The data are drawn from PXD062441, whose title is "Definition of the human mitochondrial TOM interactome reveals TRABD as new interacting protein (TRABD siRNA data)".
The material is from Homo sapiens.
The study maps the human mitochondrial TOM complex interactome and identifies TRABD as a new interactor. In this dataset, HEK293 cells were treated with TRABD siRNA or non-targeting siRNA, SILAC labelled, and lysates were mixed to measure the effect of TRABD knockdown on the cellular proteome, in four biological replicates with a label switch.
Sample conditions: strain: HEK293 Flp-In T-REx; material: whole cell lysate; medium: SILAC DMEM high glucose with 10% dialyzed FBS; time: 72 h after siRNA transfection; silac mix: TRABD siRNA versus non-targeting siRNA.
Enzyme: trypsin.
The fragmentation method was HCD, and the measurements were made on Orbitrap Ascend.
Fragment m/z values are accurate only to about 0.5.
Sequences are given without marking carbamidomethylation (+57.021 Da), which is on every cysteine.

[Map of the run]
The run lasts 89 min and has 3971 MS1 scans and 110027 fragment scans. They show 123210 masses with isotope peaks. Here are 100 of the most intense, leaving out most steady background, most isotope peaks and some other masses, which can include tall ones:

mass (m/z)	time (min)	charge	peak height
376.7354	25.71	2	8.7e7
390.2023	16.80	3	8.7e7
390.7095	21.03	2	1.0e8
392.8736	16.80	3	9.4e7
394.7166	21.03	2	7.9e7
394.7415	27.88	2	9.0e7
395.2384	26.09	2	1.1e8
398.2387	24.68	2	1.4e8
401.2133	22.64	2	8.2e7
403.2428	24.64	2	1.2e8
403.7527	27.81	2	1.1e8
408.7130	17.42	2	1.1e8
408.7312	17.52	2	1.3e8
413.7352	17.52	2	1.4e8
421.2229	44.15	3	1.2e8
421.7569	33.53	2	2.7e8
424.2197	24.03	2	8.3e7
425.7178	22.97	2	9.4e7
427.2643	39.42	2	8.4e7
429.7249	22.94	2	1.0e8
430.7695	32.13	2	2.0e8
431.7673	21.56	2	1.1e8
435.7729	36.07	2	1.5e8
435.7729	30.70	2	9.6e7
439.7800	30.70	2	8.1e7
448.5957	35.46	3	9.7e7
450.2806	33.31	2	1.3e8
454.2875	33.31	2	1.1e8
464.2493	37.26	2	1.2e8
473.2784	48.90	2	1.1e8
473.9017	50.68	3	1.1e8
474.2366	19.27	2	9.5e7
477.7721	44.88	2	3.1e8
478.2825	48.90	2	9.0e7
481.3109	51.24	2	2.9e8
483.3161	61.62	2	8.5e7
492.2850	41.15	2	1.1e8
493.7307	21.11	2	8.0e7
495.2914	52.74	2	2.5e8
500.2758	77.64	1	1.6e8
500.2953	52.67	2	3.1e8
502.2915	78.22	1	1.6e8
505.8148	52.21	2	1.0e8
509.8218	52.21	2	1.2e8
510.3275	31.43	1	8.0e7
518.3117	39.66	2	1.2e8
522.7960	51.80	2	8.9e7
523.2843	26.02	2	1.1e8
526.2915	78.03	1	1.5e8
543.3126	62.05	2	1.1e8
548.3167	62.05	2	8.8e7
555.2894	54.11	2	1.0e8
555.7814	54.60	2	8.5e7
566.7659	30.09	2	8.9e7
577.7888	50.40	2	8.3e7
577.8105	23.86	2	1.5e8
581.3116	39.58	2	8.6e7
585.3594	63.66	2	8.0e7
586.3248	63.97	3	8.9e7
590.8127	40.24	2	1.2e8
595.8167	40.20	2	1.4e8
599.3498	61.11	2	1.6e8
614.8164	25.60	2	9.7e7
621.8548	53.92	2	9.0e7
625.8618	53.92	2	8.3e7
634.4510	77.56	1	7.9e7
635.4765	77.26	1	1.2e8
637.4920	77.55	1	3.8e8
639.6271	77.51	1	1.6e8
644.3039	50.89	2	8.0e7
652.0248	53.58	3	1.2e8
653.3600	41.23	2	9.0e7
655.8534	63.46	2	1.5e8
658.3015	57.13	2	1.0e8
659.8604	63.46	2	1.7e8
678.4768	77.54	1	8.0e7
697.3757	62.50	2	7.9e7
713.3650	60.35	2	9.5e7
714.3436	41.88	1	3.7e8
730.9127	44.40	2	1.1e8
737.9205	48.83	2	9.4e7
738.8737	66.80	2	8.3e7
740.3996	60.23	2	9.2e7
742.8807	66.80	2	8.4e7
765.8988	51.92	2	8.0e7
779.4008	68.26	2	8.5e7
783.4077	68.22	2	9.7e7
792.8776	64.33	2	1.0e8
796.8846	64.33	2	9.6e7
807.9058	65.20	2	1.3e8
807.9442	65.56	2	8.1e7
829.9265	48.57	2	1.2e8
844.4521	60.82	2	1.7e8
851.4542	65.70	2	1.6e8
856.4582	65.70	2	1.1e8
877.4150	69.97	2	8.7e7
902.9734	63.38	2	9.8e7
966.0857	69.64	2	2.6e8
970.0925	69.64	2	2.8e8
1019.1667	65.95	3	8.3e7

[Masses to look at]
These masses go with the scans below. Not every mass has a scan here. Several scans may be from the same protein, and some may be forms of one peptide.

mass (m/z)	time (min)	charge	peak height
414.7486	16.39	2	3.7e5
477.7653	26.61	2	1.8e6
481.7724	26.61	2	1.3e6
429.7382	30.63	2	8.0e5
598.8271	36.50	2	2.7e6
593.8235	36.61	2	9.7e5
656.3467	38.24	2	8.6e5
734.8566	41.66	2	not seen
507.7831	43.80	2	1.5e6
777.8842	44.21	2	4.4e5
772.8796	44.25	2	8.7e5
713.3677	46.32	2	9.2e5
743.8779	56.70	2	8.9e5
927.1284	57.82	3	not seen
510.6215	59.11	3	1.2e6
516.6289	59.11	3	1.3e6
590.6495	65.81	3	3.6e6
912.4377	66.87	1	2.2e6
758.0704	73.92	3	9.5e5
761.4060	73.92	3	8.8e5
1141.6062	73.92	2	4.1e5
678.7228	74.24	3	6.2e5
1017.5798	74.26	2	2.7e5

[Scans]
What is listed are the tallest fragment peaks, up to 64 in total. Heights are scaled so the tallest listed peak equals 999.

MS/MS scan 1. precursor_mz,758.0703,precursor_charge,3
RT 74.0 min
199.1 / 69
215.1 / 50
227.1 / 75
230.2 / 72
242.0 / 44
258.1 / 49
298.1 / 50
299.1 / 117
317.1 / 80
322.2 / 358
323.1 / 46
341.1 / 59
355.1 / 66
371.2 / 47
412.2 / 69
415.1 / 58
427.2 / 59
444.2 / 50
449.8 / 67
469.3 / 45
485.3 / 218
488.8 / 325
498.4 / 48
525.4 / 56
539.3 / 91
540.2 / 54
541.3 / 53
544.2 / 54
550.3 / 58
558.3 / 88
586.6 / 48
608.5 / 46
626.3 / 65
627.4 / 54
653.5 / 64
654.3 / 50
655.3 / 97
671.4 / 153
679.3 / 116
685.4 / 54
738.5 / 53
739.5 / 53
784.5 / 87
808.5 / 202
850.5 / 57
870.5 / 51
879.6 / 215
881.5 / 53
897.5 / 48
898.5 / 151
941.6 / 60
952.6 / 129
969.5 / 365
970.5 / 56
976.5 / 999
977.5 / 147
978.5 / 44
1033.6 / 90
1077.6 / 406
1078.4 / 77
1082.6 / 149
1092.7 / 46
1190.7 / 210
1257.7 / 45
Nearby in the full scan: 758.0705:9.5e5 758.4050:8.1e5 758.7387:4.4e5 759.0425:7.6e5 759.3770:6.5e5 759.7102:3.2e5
Marked peaks:
y2 322.2
y4 550.3
y5 679.3
y6 808.5
y7 879.6
y8 976.5
y8^2+ 488.8
y9 1077.6
y9^2+ 539.3
y10 1190.7
b3 317.1
b5 558.3
b6 671.4
b7 784.5
b8 898.5
b9 969.5
b9^2+ 485.3
b10 1082.6
b3-18 299.1
b4-18 412.2
b8-17 881.5
b9-17 952.6
a8 870.5
b9 iso1 970.5
y8 iso1 977.5
y9 iso1 1078.4
Rank 1: VGCLQLINALITPAEELDFR
Confidence: 99%
From: Protein diaphanous homolog 1 (DIAPH1, O60610)

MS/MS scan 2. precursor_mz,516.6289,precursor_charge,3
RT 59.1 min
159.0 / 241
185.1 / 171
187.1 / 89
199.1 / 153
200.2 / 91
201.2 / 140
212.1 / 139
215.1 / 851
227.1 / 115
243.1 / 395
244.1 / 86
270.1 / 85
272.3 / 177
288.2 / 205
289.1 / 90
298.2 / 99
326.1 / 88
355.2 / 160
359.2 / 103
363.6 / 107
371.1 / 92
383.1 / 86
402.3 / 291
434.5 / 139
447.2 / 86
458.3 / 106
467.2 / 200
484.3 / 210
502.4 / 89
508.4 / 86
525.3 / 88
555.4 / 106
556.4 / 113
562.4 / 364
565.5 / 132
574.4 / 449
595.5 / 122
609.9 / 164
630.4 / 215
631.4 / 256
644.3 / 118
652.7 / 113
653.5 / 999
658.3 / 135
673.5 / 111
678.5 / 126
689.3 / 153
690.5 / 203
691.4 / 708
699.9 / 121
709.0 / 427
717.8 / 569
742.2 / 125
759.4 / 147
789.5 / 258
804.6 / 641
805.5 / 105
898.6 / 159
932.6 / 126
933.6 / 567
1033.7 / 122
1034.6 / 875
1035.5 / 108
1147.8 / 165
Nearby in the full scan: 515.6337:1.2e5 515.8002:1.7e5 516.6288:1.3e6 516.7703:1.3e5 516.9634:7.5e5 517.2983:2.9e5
Marked peaks:
y4 562.4
y5 691.4
y6 804.6
y7 933.6
y7^2+ 467.2
y8 1034.6
y9 1147.8
y9^2+ 574.4
y10^2+ 609.9
y11^2+ 653.5
y12^2+ 717.8
b2 243.1
y12-18^2+ 709.0
a2 215.1
y6 iso1 805.5
y8 iso1 1035.5
Rank 1: LESALTELEQLR(+10)K(+8)
Confidence: 99%
From: Nucleoprotein TPR (TPR, P12270)

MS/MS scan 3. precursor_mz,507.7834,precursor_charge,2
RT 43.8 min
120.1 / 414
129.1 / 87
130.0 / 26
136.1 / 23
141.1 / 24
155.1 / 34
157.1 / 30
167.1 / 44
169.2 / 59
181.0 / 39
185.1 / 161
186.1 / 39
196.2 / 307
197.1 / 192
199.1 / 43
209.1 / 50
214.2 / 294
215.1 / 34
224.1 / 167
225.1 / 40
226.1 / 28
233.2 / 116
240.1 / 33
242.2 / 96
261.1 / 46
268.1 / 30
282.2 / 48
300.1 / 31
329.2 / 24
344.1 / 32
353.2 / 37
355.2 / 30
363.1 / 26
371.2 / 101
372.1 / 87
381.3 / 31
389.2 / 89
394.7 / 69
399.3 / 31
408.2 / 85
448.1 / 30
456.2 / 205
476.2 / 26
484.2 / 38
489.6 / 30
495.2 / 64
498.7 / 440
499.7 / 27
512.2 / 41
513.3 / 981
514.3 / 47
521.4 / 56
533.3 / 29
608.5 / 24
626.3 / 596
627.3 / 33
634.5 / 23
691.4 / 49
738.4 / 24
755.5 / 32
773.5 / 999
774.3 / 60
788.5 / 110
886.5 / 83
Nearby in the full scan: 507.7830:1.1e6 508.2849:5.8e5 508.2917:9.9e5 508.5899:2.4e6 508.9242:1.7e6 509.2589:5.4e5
Marked peaks:
y1 185.1
y2 300.1
y3 399.3
y4 456.2
y5 513.3
y6 626.3
y7 773.5
y8 886.5
b2 242.2
b3 389.2
y1-18 167.1
y2-18 282.2
y3-18 381.3
y5-18 495.2
y7-18 755.5
b2-18 224.1
b3-18 371.2
b4-18 484.2
a2 214.2
p-18^2+ 498.7
immonium F 120.1
y5 iso1 514.3
y6 iso1 627.3
y7 iso1 774.3
Rank 1: QLFLGGVDR(+10)
Confidence: 99%
From: ADP/ATP translocase 1 (SLC25A4, P12235)

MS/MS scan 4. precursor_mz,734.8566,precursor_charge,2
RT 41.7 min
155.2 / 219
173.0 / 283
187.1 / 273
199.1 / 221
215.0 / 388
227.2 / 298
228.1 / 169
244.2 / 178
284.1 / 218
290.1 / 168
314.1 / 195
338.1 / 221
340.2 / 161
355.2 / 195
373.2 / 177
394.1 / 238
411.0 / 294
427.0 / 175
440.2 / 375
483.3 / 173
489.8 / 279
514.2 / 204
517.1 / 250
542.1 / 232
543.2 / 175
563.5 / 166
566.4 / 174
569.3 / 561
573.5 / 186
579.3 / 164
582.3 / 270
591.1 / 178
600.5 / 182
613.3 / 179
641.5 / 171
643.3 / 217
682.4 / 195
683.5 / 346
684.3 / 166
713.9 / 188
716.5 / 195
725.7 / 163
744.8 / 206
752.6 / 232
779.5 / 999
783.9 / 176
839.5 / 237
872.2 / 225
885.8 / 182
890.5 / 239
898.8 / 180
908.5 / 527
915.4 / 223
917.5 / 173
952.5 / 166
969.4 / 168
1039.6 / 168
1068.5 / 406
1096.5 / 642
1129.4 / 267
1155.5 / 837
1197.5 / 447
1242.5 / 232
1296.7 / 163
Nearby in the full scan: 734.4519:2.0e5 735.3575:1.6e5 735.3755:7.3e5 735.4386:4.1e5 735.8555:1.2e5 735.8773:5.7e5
Marked peaks:
y1 155.2
y2 284.1
y4 440.2
y5 569.3
y6 682.4
y7 779.5
y8 908.5
y9 1068.5
y10 1155.5
b2 215.0
b3 314.1
y8-18 890.5
a2 187.1
a4 373.2
Rank 1: VDVSCEPLEGVEK(+8)
Confidence: 99%
From: TP53-binding protein 1 (TP53BP1, Q12888)

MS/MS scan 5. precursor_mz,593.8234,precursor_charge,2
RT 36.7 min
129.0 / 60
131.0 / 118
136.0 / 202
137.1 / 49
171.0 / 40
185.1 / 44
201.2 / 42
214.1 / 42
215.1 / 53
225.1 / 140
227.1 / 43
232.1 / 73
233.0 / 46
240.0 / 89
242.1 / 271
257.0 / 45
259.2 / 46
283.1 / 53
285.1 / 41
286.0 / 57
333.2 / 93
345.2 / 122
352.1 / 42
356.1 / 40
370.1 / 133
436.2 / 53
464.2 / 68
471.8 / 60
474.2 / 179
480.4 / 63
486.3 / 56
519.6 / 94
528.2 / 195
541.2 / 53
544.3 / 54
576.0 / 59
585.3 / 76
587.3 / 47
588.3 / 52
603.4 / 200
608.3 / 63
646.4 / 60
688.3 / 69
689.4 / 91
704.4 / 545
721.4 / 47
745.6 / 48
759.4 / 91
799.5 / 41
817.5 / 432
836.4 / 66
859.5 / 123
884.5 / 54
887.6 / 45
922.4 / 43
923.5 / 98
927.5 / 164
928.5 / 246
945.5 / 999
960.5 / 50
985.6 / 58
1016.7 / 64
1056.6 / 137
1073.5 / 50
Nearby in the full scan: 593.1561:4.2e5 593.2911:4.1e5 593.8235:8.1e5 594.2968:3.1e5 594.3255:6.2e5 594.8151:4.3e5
Marked peaks:
y2 232.1
y3 345.2
y4 474.2
y5 603.4
y6 704.4
y7 817.5
y8 945.5
y9 1073.5
b2 242.1
b3 370.1
y2-17 215.1
y7-18 799.5
y8-17 928.5
y9-17 1056.6
y9-18^2+ 528.2
b2-17 225.1
a8 or y8-18 927.5
Rank 1: IQQLTEEIGR
Confidence: 99%
From: Nucleoprotein TPR (TPR, P12270)

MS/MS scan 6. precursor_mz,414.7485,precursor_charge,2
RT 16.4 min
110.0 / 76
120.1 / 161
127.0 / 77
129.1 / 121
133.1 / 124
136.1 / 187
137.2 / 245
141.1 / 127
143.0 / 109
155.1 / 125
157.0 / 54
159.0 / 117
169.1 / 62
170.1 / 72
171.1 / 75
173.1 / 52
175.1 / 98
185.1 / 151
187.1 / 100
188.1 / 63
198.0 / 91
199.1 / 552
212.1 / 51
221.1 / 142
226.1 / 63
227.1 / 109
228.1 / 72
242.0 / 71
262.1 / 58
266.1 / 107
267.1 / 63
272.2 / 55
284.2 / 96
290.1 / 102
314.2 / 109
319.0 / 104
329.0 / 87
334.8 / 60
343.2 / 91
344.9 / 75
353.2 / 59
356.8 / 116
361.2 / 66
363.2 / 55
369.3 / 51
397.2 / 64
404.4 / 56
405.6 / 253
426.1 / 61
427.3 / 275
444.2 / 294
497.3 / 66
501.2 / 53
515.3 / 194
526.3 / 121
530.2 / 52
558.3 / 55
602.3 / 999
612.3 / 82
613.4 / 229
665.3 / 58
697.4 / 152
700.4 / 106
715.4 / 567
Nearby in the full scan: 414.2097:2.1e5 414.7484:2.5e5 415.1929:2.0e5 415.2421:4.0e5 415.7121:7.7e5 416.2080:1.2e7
Marked peaks:
y1 155.1
y2 242.0
y3 343.2
y4 444.2
y5 515.3
y6 602.3
y7 715.4
b2 227.1
b3 314.2
y4-18 426.1
y5-18 497.3
a2 199.1
p-18^2+ 405.6
Rank 1: ILSATTSK(+8)
Confidence: 99%
From: Alpha-internexin (INA, Q16352)

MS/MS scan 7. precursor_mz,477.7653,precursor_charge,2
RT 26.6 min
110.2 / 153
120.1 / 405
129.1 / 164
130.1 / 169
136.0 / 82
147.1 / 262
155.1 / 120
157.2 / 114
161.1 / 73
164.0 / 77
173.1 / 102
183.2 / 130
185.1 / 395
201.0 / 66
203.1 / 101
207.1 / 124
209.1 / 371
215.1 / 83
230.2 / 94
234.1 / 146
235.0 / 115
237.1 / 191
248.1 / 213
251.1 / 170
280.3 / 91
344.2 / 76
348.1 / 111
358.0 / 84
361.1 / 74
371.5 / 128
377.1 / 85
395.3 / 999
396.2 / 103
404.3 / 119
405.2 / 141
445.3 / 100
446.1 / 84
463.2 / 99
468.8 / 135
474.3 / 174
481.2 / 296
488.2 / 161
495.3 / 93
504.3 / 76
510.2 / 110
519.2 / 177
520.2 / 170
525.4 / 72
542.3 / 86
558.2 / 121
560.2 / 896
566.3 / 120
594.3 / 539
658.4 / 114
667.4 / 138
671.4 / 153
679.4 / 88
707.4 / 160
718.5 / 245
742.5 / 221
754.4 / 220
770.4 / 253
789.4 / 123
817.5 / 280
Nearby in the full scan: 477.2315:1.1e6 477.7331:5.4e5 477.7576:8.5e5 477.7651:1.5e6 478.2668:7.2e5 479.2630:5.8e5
Marked peaks:
y1 147.1
y2 248.1
y3 361.1
y4 474.3
y6 718.5
y7 817.5
b2 237.1
b4 481.2
b5 594.3
b6 707.4
y1-18 129.1
y1-17 130.1
y2-18 230.2
y3-17 344.2
b3-18 348.1
b4-18 463.2
a2 209.1
p-18^2+ 468.8
Rank 1: HVEDLLTK
Confidence: 99%
From: Nucleoprotein TPR (TPR, P12270)

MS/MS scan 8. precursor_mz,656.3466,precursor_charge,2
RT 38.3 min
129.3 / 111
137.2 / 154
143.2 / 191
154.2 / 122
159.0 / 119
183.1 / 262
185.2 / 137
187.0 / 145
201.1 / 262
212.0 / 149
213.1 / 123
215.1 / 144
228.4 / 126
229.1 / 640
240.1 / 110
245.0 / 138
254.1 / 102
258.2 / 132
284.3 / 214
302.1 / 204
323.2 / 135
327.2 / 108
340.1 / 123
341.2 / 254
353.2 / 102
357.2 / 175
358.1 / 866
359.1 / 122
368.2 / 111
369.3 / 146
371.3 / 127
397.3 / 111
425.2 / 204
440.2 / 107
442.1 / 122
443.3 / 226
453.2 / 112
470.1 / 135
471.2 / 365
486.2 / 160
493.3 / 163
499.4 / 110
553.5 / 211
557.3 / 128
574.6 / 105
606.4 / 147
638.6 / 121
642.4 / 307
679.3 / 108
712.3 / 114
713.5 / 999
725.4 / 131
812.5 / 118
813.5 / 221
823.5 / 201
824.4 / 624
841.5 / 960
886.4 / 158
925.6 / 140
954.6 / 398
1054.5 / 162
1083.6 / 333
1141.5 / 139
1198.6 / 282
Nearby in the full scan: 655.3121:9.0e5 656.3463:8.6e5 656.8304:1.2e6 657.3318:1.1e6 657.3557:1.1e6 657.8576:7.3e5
Marked peaks:
y2 254.1
y3 341.2
y4 440.2
y6 642.4
y7 713.5
y7^2+ 357.2
y8 841.5
y9 954.6
y10 1083.6
y11 1198.6
b2 229.1
b3 358.1
b4 471.2
y1-18 137.2
y3-18 323.2
y8-18 823.5
y8-17 824.4
b3-18 340.1
b4-18 453.2
a2 201.1
a4 443.3
b3 iso1 359.1
Rank 1: LDELQASDVSVK(+8)
Confidence: 99%
From: Nucleoprotein TPR (TPR, P12270)

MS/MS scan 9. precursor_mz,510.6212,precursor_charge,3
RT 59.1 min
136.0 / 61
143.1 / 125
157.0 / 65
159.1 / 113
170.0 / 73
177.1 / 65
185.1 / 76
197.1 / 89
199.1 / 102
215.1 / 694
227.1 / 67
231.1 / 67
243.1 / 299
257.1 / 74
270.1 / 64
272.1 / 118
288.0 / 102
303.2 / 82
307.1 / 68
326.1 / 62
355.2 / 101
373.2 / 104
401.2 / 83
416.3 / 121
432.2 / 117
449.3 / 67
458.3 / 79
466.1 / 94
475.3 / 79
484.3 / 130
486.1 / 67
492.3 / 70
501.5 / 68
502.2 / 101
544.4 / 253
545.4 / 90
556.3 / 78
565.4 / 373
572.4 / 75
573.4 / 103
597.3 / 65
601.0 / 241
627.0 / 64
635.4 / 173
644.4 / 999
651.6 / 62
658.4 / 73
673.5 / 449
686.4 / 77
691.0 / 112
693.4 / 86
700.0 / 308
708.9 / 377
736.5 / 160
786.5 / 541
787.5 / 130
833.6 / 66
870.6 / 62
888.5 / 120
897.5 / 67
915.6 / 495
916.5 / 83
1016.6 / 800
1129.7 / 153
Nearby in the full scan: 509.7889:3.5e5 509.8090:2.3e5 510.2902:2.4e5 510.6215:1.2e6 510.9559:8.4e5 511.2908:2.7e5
Against scan 2, the neutral mass is about 18.02 Da lighter. The peaks in common include that scan's b2. Moved by the same mass, divided by the ion's charge: that scan's y4 to 544.4, y5 to 673.5, y6 to 786.5, y7 to 915.6, y7^2+ to 458.3.
Marked peaks:
y2 303.2
y3 416.3
y4 544.4
y5 673.5
y6 786.5
y7 915.6
y7^2+ 458.3
y8 1016.6
y9 1129.7
y9^2+ 565.4
y10^2+ 601.0
y11^2+ 644.4
y12^2+ 708.9
b2 243.1
y7-18 897.5
y7-18^2+ 449.3
y11-18^2+ 635.4
y12-18^2+ 700.0
b6-18 597.3
a2 215.1
b4 or y10^3+ 401.2
y4 iso1 545.4
y6 iso1 787.5
y7 iso1 916.5
Rank 1: LESALTELEQLRK
Confidence: 99%
From: Nucleoprotein TPR (TPR, P12270)

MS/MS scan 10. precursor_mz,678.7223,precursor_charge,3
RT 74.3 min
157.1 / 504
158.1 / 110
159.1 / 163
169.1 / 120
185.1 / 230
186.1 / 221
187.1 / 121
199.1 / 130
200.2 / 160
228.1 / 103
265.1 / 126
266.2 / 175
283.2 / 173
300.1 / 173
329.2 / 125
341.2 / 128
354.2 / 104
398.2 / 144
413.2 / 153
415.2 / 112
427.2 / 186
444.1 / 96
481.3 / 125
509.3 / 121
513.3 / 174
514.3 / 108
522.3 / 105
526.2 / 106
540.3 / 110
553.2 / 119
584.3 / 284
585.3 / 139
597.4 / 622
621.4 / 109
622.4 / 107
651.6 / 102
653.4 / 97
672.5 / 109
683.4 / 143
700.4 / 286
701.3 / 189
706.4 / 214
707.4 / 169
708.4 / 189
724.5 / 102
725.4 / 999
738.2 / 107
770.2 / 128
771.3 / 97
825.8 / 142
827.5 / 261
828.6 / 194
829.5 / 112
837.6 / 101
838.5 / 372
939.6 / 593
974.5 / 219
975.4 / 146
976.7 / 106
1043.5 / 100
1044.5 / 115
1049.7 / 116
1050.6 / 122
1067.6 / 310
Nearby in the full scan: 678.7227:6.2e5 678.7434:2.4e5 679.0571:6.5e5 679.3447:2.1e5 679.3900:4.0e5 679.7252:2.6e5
Marked peaks:
y1 185.1
y3 427.2
y4 540.3
y5 597.4
y6 725.4
y7 838.5
y8 939.6
y9 1067.6
b3 300.1
b4 413.2
b5 526.2
y4-18 522.3
y6-17 708.4
b2-17 169.1
b5-17 509.3
b6-18 621.4
Rank 1: GQNLLLTNLQTIQGILER(+10)
Confidence: 99%
From: Nucleoprotein TPR (TPR, P12270)

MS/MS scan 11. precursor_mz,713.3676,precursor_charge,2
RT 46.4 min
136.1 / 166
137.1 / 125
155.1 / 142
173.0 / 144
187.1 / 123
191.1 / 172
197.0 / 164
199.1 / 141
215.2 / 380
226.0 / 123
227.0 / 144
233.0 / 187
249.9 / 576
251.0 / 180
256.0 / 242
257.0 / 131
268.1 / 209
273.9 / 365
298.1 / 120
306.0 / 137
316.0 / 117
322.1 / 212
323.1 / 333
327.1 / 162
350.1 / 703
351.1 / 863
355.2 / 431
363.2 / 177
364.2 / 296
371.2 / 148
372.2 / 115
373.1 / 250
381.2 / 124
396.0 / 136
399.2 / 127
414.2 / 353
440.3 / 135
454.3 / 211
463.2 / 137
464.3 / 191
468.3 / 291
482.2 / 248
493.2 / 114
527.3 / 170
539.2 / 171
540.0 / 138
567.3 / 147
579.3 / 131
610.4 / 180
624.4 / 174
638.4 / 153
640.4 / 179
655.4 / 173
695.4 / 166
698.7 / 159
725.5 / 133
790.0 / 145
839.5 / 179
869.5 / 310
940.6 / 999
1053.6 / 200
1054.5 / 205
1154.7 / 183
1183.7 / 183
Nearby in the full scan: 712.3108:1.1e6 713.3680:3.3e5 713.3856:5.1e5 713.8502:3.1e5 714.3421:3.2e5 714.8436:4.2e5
Marked peaks:
y1 155.1
y2 256.0
y3 327.1
y4 414.2
y5 527.3
y6 640.4
y8 869.5
y9 940.6
y10 1054.5
y11 1183.7
b4-18 468.3
b5-18 539.2
a2 215.2
Rank 1: ELENANDLLSATK(+8)
Confidence: 99%
From: Nucleoprotein TPR (TPR, P12270)

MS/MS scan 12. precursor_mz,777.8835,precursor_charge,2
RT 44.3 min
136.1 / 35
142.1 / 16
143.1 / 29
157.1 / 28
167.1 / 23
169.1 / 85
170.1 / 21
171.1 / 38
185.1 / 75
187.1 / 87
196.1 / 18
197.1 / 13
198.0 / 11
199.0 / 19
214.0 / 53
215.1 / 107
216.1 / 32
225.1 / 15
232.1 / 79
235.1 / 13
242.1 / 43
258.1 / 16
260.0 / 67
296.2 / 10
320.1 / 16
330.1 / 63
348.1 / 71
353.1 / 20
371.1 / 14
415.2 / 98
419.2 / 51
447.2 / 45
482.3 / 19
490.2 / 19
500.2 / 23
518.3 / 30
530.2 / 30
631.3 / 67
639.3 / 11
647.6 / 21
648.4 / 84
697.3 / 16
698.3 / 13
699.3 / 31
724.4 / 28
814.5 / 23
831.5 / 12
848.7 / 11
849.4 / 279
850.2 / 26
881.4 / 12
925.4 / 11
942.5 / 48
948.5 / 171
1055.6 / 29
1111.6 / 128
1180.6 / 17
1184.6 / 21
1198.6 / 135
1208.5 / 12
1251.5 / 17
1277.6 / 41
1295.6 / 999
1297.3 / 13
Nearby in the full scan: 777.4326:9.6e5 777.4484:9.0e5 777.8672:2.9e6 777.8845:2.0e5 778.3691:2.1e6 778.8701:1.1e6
Marked peaks:
y1 185.1
y6 699.3
y7 814.5
y8 942.5
y9 1055.6
y10 1184.6
b4 500.2
y1-18 167.1
y11-17 1295.6
b3-18 353.1
b6-17 724.4
a2 215.1
Rank 1: ELQELQDSLNAER(+10)
Confidence: 99%
From: Nucleoprotein TPR (TPR, P12270)

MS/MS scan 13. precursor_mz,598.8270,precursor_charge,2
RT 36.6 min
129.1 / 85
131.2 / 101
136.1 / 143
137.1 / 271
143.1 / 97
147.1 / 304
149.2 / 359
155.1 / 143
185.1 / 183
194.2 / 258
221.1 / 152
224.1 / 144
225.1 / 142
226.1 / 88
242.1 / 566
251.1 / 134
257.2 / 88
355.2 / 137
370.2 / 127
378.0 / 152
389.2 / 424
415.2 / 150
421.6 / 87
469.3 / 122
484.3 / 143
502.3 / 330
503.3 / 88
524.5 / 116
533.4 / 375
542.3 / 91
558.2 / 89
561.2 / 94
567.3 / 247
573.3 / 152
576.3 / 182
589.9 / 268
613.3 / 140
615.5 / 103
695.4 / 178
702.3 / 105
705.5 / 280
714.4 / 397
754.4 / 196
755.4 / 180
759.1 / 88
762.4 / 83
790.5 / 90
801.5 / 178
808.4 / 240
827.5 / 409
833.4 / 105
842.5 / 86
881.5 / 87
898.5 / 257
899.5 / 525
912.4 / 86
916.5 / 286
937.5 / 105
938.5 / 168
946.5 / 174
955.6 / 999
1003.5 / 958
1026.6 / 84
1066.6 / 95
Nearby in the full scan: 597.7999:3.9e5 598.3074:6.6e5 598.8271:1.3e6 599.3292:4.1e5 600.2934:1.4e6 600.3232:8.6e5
Relative to scan 5, the neutral mass is about 10.01 Da heavier. Recurring here: scan 5's b3. Shifted by that mass: that scan's y3 to 355.2, y4 to 484.3, y5 to 613.3, y6 to 714.4, y7 to 827.5.
Marked peaks:
y1 185.1
y3 355.2
y4 484.3
y5 613.3
y6 714.4
y7 827.5
y8 955.6
b3 370.2
b7 842.5
y9-17 1066.6
b5-17 567.3
b6-18 695.4
b2-18 or y2-18 224.1
y2 or b2 242.1
b8-18 or y8-18 937.5
b8-17 or y8-17 938.5
p-18^2+ 589.9
Rank 1: IQQLTEEIGR(+10)
Confidence: 99%
From: Nucleoprotein TPR (TPR, P12270)

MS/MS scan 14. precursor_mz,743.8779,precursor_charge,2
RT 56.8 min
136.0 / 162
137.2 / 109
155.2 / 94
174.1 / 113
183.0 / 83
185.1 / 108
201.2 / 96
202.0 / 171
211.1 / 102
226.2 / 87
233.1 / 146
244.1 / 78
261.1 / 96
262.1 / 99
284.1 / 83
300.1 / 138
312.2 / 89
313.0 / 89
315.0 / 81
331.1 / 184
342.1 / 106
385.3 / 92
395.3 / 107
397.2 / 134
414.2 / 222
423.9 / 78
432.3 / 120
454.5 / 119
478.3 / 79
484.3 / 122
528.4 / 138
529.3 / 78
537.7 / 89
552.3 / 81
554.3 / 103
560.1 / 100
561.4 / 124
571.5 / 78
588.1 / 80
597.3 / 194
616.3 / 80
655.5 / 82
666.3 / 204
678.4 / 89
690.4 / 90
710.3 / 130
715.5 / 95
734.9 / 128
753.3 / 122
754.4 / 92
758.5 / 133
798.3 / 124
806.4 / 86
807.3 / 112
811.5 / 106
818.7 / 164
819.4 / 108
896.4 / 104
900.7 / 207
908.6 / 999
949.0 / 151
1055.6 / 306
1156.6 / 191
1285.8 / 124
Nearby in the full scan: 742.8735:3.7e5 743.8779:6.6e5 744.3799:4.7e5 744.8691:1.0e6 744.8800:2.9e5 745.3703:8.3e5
Marked peaks:
y1 155.2
y2 226.2
y4 484.3
y5 597.3
y6 710.3
y7 811.5
y8 908.6
y9 1055.6
y9^2+ 528.4
y10 1156.6
y11 1285.8
b2 202.0
b3 331.1
b4 432.3
b2-17 185.1
b4-18 414.2
a2 174.1
p-18^2+ 734.9
Rank 1: NSETFPTILEEAK(+8)
Confidence: 99%
From: Protein diaphanous homolog 1 (DIAPH1, O60610)

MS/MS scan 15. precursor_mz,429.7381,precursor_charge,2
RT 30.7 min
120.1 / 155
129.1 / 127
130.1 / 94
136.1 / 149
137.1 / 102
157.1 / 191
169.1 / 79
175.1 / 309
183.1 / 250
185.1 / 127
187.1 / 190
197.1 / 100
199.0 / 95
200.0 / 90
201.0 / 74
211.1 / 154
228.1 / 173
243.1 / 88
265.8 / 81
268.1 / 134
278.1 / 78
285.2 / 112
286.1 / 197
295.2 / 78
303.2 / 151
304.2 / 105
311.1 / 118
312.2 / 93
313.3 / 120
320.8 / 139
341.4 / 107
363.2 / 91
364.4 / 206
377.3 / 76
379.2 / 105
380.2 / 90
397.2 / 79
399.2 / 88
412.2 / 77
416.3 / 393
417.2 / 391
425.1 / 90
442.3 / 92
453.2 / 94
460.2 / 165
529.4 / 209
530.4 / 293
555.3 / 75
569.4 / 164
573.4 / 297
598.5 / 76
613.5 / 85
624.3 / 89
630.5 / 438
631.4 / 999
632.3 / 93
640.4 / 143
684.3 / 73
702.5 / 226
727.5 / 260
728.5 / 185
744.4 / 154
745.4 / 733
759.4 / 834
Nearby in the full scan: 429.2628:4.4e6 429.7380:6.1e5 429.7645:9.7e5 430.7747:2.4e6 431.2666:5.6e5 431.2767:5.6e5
Marked peaks:
y1 185.1
y2 313.3
y3 460.2
y4 573.4
y5 702.5
y6 759.4
b2 157.1
b3 286.1
b4 399.2
y2-18 295.2
y3-18 442.3
y4-18 555.3
y5-18 684.3
b3-18 268.1
a2 129.1
immonium F 120.1
Rank 1: VGELFQR(+10)
Confidence: 99%
From: Alpha-internexin (INA, Q16352)

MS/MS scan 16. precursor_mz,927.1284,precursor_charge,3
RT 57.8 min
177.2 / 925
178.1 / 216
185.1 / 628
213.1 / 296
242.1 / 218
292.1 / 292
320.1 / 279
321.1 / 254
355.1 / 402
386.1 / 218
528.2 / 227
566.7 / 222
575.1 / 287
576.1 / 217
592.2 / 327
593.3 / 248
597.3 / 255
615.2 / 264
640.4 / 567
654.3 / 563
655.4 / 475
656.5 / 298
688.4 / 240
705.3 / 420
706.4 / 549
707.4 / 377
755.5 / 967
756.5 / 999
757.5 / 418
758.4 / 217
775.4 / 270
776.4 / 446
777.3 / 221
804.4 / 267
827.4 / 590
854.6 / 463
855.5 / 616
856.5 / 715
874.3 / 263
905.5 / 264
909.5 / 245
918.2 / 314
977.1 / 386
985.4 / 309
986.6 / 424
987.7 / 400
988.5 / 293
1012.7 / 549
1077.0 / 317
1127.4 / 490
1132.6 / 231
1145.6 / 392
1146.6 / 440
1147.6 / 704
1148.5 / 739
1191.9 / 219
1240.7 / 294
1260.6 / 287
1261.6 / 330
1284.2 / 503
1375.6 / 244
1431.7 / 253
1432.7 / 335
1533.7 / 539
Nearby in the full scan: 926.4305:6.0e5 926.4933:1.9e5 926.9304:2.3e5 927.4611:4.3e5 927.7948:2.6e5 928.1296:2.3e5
Marked peaks:
y1 185.1
y6 640.4
y7 776.4
y8 905.5
y10 1132.6
y14^2+ 804.4
y17^2+ 977.1
y18^2+ 1012.7
y19^2+ 1077.0
y20^2+ 1127.4
y21^2+ 1191.9
y22^2+ 1240.7
y23^2+ 1284.2
y23^3+ 856.5
b2 213.1
b7 756.5
b8 827.4
b7 iso1 757.5
y7 iso1 777.3
Rank 1: LVSPETEASEESLQFNLEK(+8)PATGER(+10)
Confidence: 99%
From: TP53-binding protein 1 (TP53BP1, Q12888)

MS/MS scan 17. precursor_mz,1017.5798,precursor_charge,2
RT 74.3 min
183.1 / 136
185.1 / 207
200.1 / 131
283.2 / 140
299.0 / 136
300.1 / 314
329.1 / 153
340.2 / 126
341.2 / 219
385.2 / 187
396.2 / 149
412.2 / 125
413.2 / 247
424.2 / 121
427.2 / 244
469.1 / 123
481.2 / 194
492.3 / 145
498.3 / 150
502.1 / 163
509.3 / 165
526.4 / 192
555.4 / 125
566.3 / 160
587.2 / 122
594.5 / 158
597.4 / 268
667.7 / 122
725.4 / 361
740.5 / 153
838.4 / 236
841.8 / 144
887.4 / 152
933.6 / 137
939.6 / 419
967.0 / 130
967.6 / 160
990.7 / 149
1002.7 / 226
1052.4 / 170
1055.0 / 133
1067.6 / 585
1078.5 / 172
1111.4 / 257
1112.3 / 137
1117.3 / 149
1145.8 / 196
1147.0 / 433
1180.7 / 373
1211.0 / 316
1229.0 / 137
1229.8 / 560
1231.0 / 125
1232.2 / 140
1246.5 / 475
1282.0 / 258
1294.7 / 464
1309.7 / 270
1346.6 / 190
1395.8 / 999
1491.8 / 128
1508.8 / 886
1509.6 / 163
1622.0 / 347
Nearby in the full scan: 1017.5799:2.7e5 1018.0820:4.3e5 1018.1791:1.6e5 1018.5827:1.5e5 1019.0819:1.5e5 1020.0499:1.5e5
Same neutral mass as scan 10, in a different charge state and at about the same time. Recurring here: scan 10's b5, y1, y3, y5, y6, y7, y8 and y9.
Marked peaks:
y1 185.1
y3 427.2
y5 597.4
y6 725.4
y7 838.4
y8 939.6
y9 1067.6
y10 1180.7
y11 1294.7
y12 1395.8
y13 1508.8
y14 1622.0
b3 300.1
b4 413.2
b5 526.4
b7 740.5
b9 967.6
b12 1309.7
b3-17 283.2
b4-17 396.2
b5-17 509.3
b10-17 1078.5
a4 385.2
a5 498.3
y13 iso1 1509.6
Rank 1: GQNLLLTNLQTIQGILER(+10)
Confidence: 99%
From: Nucleoprotein TPR (TPR, P12270)

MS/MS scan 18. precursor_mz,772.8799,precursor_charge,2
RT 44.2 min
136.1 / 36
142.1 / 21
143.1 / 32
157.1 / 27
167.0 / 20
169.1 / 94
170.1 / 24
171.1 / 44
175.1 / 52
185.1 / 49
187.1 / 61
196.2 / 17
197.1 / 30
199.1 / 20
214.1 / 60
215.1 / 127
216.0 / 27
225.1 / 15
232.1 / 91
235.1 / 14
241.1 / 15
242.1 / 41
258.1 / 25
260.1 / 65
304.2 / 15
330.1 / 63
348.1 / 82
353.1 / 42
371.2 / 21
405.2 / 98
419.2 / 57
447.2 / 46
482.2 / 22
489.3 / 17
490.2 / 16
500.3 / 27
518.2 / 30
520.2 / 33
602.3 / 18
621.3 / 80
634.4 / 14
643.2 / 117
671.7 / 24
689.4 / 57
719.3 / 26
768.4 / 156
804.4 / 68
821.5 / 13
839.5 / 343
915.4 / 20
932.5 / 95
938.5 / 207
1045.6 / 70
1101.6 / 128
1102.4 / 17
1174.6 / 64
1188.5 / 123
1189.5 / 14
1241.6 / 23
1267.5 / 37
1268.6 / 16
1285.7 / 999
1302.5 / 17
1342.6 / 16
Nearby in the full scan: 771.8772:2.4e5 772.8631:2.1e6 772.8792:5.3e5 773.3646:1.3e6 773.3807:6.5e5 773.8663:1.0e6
Against scan 12, the neutral mass is about 10.01 Da lighter. Recurring here: scan 12's b4. Moved by the same mass: that scan's y1 to 175.1, y6 to 689.4, y7 to 804.4, y8 to 932.5, y9 to 1045.6.
Marked peaks:
y1 175.1
y2 304.2
y4 489.3
y5 602.3
y6 689.4
y7 804.4
y8 932.5
y9 1045.6
y10 1174.6
b3 371.2
b4 500.3
b11 1241.6
y1-18 157.1
y11-17 1285.7
b3-18 353.1
b4-18 482.2
b7-17 839.5
a2 215.1
Rank 1: ELQELQDSLNAER
Confidence: 99%
From: Nucleoprotein TPR (TPR, P12270)

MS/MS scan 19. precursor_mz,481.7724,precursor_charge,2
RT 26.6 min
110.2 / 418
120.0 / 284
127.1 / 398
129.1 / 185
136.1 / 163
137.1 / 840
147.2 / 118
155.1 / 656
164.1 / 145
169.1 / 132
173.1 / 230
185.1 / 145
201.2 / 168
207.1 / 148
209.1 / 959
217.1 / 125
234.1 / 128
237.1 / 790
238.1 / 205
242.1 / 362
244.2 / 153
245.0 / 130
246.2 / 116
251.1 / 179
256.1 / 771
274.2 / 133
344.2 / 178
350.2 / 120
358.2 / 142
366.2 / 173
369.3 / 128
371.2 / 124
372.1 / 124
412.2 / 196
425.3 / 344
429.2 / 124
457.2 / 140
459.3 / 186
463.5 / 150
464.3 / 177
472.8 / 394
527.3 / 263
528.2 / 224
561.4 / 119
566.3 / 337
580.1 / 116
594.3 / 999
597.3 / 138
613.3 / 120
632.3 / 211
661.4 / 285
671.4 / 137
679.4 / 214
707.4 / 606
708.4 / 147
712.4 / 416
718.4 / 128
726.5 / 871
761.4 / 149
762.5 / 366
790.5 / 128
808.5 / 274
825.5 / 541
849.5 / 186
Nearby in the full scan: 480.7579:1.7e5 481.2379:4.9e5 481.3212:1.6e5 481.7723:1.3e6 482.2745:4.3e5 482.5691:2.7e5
Compared with scan 7, the neutral mass is about 8.01 Da heavier. Recurring here: that scan's b2, b5 and b6. Moved by the same mass: scan 7's y1 to 155.1, y2 to 256.1, y3 to 369.3, y6 to 726.5, y7 to 825.5.
Marked peaks:
y1 155.1
y2 256.1
y3 369.3
y5 597.3
y6 726.5
y7 825.5
b2 237.1
b3 366.2
b5 594.3
b6 707.4
y1-18 137.1
y4-18 464.3
b7-18 790.5
a2 209.1
a6 679.4
b7 or y7-17 808.5
p-18^2+ 472.8
Rank 1: HVEDLLTK(+8)
Confidence: 99%
From: Nucleoprotein TPR (TPR, P12270)

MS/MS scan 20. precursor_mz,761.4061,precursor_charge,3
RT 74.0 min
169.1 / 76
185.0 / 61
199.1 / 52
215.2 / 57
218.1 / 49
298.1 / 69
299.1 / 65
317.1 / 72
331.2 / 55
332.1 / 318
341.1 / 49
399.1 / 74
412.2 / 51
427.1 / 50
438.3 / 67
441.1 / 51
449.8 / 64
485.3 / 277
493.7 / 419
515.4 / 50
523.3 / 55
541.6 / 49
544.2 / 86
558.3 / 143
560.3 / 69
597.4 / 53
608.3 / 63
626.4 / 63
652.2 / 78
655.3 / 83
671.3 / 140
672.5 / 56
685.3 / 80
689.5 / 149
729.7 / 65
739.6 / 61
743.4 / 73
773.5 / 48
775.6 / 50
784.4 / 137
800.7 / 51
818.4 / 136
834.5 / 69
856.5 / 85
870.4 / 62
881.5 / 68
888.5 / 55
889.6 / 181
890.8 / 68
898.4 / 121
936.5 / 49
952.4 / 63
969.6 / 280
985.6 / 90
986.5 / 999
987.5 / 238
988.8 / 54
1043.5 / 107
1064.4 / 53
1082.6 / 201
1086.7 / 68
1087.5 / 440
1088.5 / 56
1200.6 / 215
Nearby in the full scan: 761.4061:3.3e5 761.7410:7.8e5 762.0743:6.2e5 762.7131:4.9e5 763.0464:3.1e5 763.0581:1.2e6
Compared with scan 1, this peptide measures about 10.01 Da heavier. Recurring here: that scan's b3, b5, b6, b7, b8, b9 and b10. Shifted by that mass: scan 1's y2 to 332.1, y4 to 560.3, y5 to 689.5, y6 to 818.4, y7 to 889.6.
Marked peaks:
y1 185.0
y2 332.1
y4 560.3
y5 689.5
y6 818.4
y7 889.6
y8 986.5
y8^2+ 493.7
y9 1087.5
y9^2+ 544.2
y10 1200.6
b3 317.1
b5 558.3
b6 671.3
b7 784.4
b8 898.4
b9 969.6
b10 1082.6
b4-18 412.2
b8-17 881.5
b6 iso1 672.5
y8 iso1 987.5
y9 iso1 1088.5
Rank 1: VGCLQLINALITPAEELDFR(+10)
Confidence: 99%
From: Protein diaphanous homolog 1 (DIAPH1, O60610)

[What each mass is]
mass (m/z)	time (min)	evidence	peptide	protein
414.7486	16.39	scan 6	ILSATTSK(+8)	INA
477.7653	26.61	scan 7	HVEDLLTK	TPR
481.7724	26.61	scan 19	HVEDLLTK(+8)	TPR
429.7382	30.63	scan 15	VGELFQR(+10)	INA
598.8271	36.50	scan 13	IQQLTEEIGR(+10)	TPR
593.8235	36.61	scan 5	IQQLTEEIGR	TPR
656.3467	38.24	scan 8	LDELQASDVSVK(+8)	TPR
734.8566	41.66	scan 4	VDVSCEPLEGVEK(+8)	TP53BP1
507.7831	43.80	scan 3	QLFLGGVDR(+10)	SLC25A4
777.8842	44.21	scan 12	ELQELQDSLNAER(+10)	TPR
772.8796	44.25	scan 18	ELQELQDSLNAER	TPR
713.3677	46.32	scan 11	ELENANDLLSATK(+8)	TPR
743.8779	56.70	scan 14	NSETFPTILEEAK(+8)	DIAPH1
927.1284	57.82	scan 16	LVSPETEASEESLQFNLEK(+8)PATGER(+10)	TP53BP1
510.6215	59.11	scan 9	LESALTELEQLRK	TPR
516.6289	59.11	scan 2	LESALTELEQLR(+10)K(+8)	TPR
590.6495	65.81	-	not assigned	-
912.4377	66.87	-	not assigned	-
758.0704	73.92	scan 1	VGCLQLINALITPAEELDFR	DIAPH1
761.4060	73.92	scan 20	VGCLQLINALITPAEELDFR(+10)	DIAPH1
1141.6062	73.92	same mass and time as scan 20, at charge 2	VGCLQLINALITPAEELDFR(+10)	DIAPH1
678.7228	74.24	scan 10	GQNLLLTNLQTIQGILER(+10)	TPR
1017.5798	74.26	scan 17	GQNLLLTNLQTIQGILER(+10)	TPR

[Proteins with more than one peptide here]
- Scans 1, 14 and 20: 2 peptides of Protein diaphanous homolog 1 (DIAPH1, O60610). These scans cover residues 312-331 and 1253-1265 of its 1272 residues.
- Scans 2, 5, 7, 8, 9, 10, 11, 12, 13, 17, 18 and 19: 7 peptides of Nucleoprotein TPR (TPR, P12270). These scans cover residues 166-177, 253-260, 352-364, 583-595, 811-828, 1234-1246 and 1368-1377 of its 2363 residues.
- Scans 4 and 16: 2 peptides of TP53-binding protein 1 (TP53BP1, Q12888). These scans cover residues 768-780 and 991-1015 of its 1972 residues.
- Scans 6 and 15: 2 peptides of Alpha-internexin (INA, Q16352). These scans cover residues 139-145 and 431-438 of its 499 residues.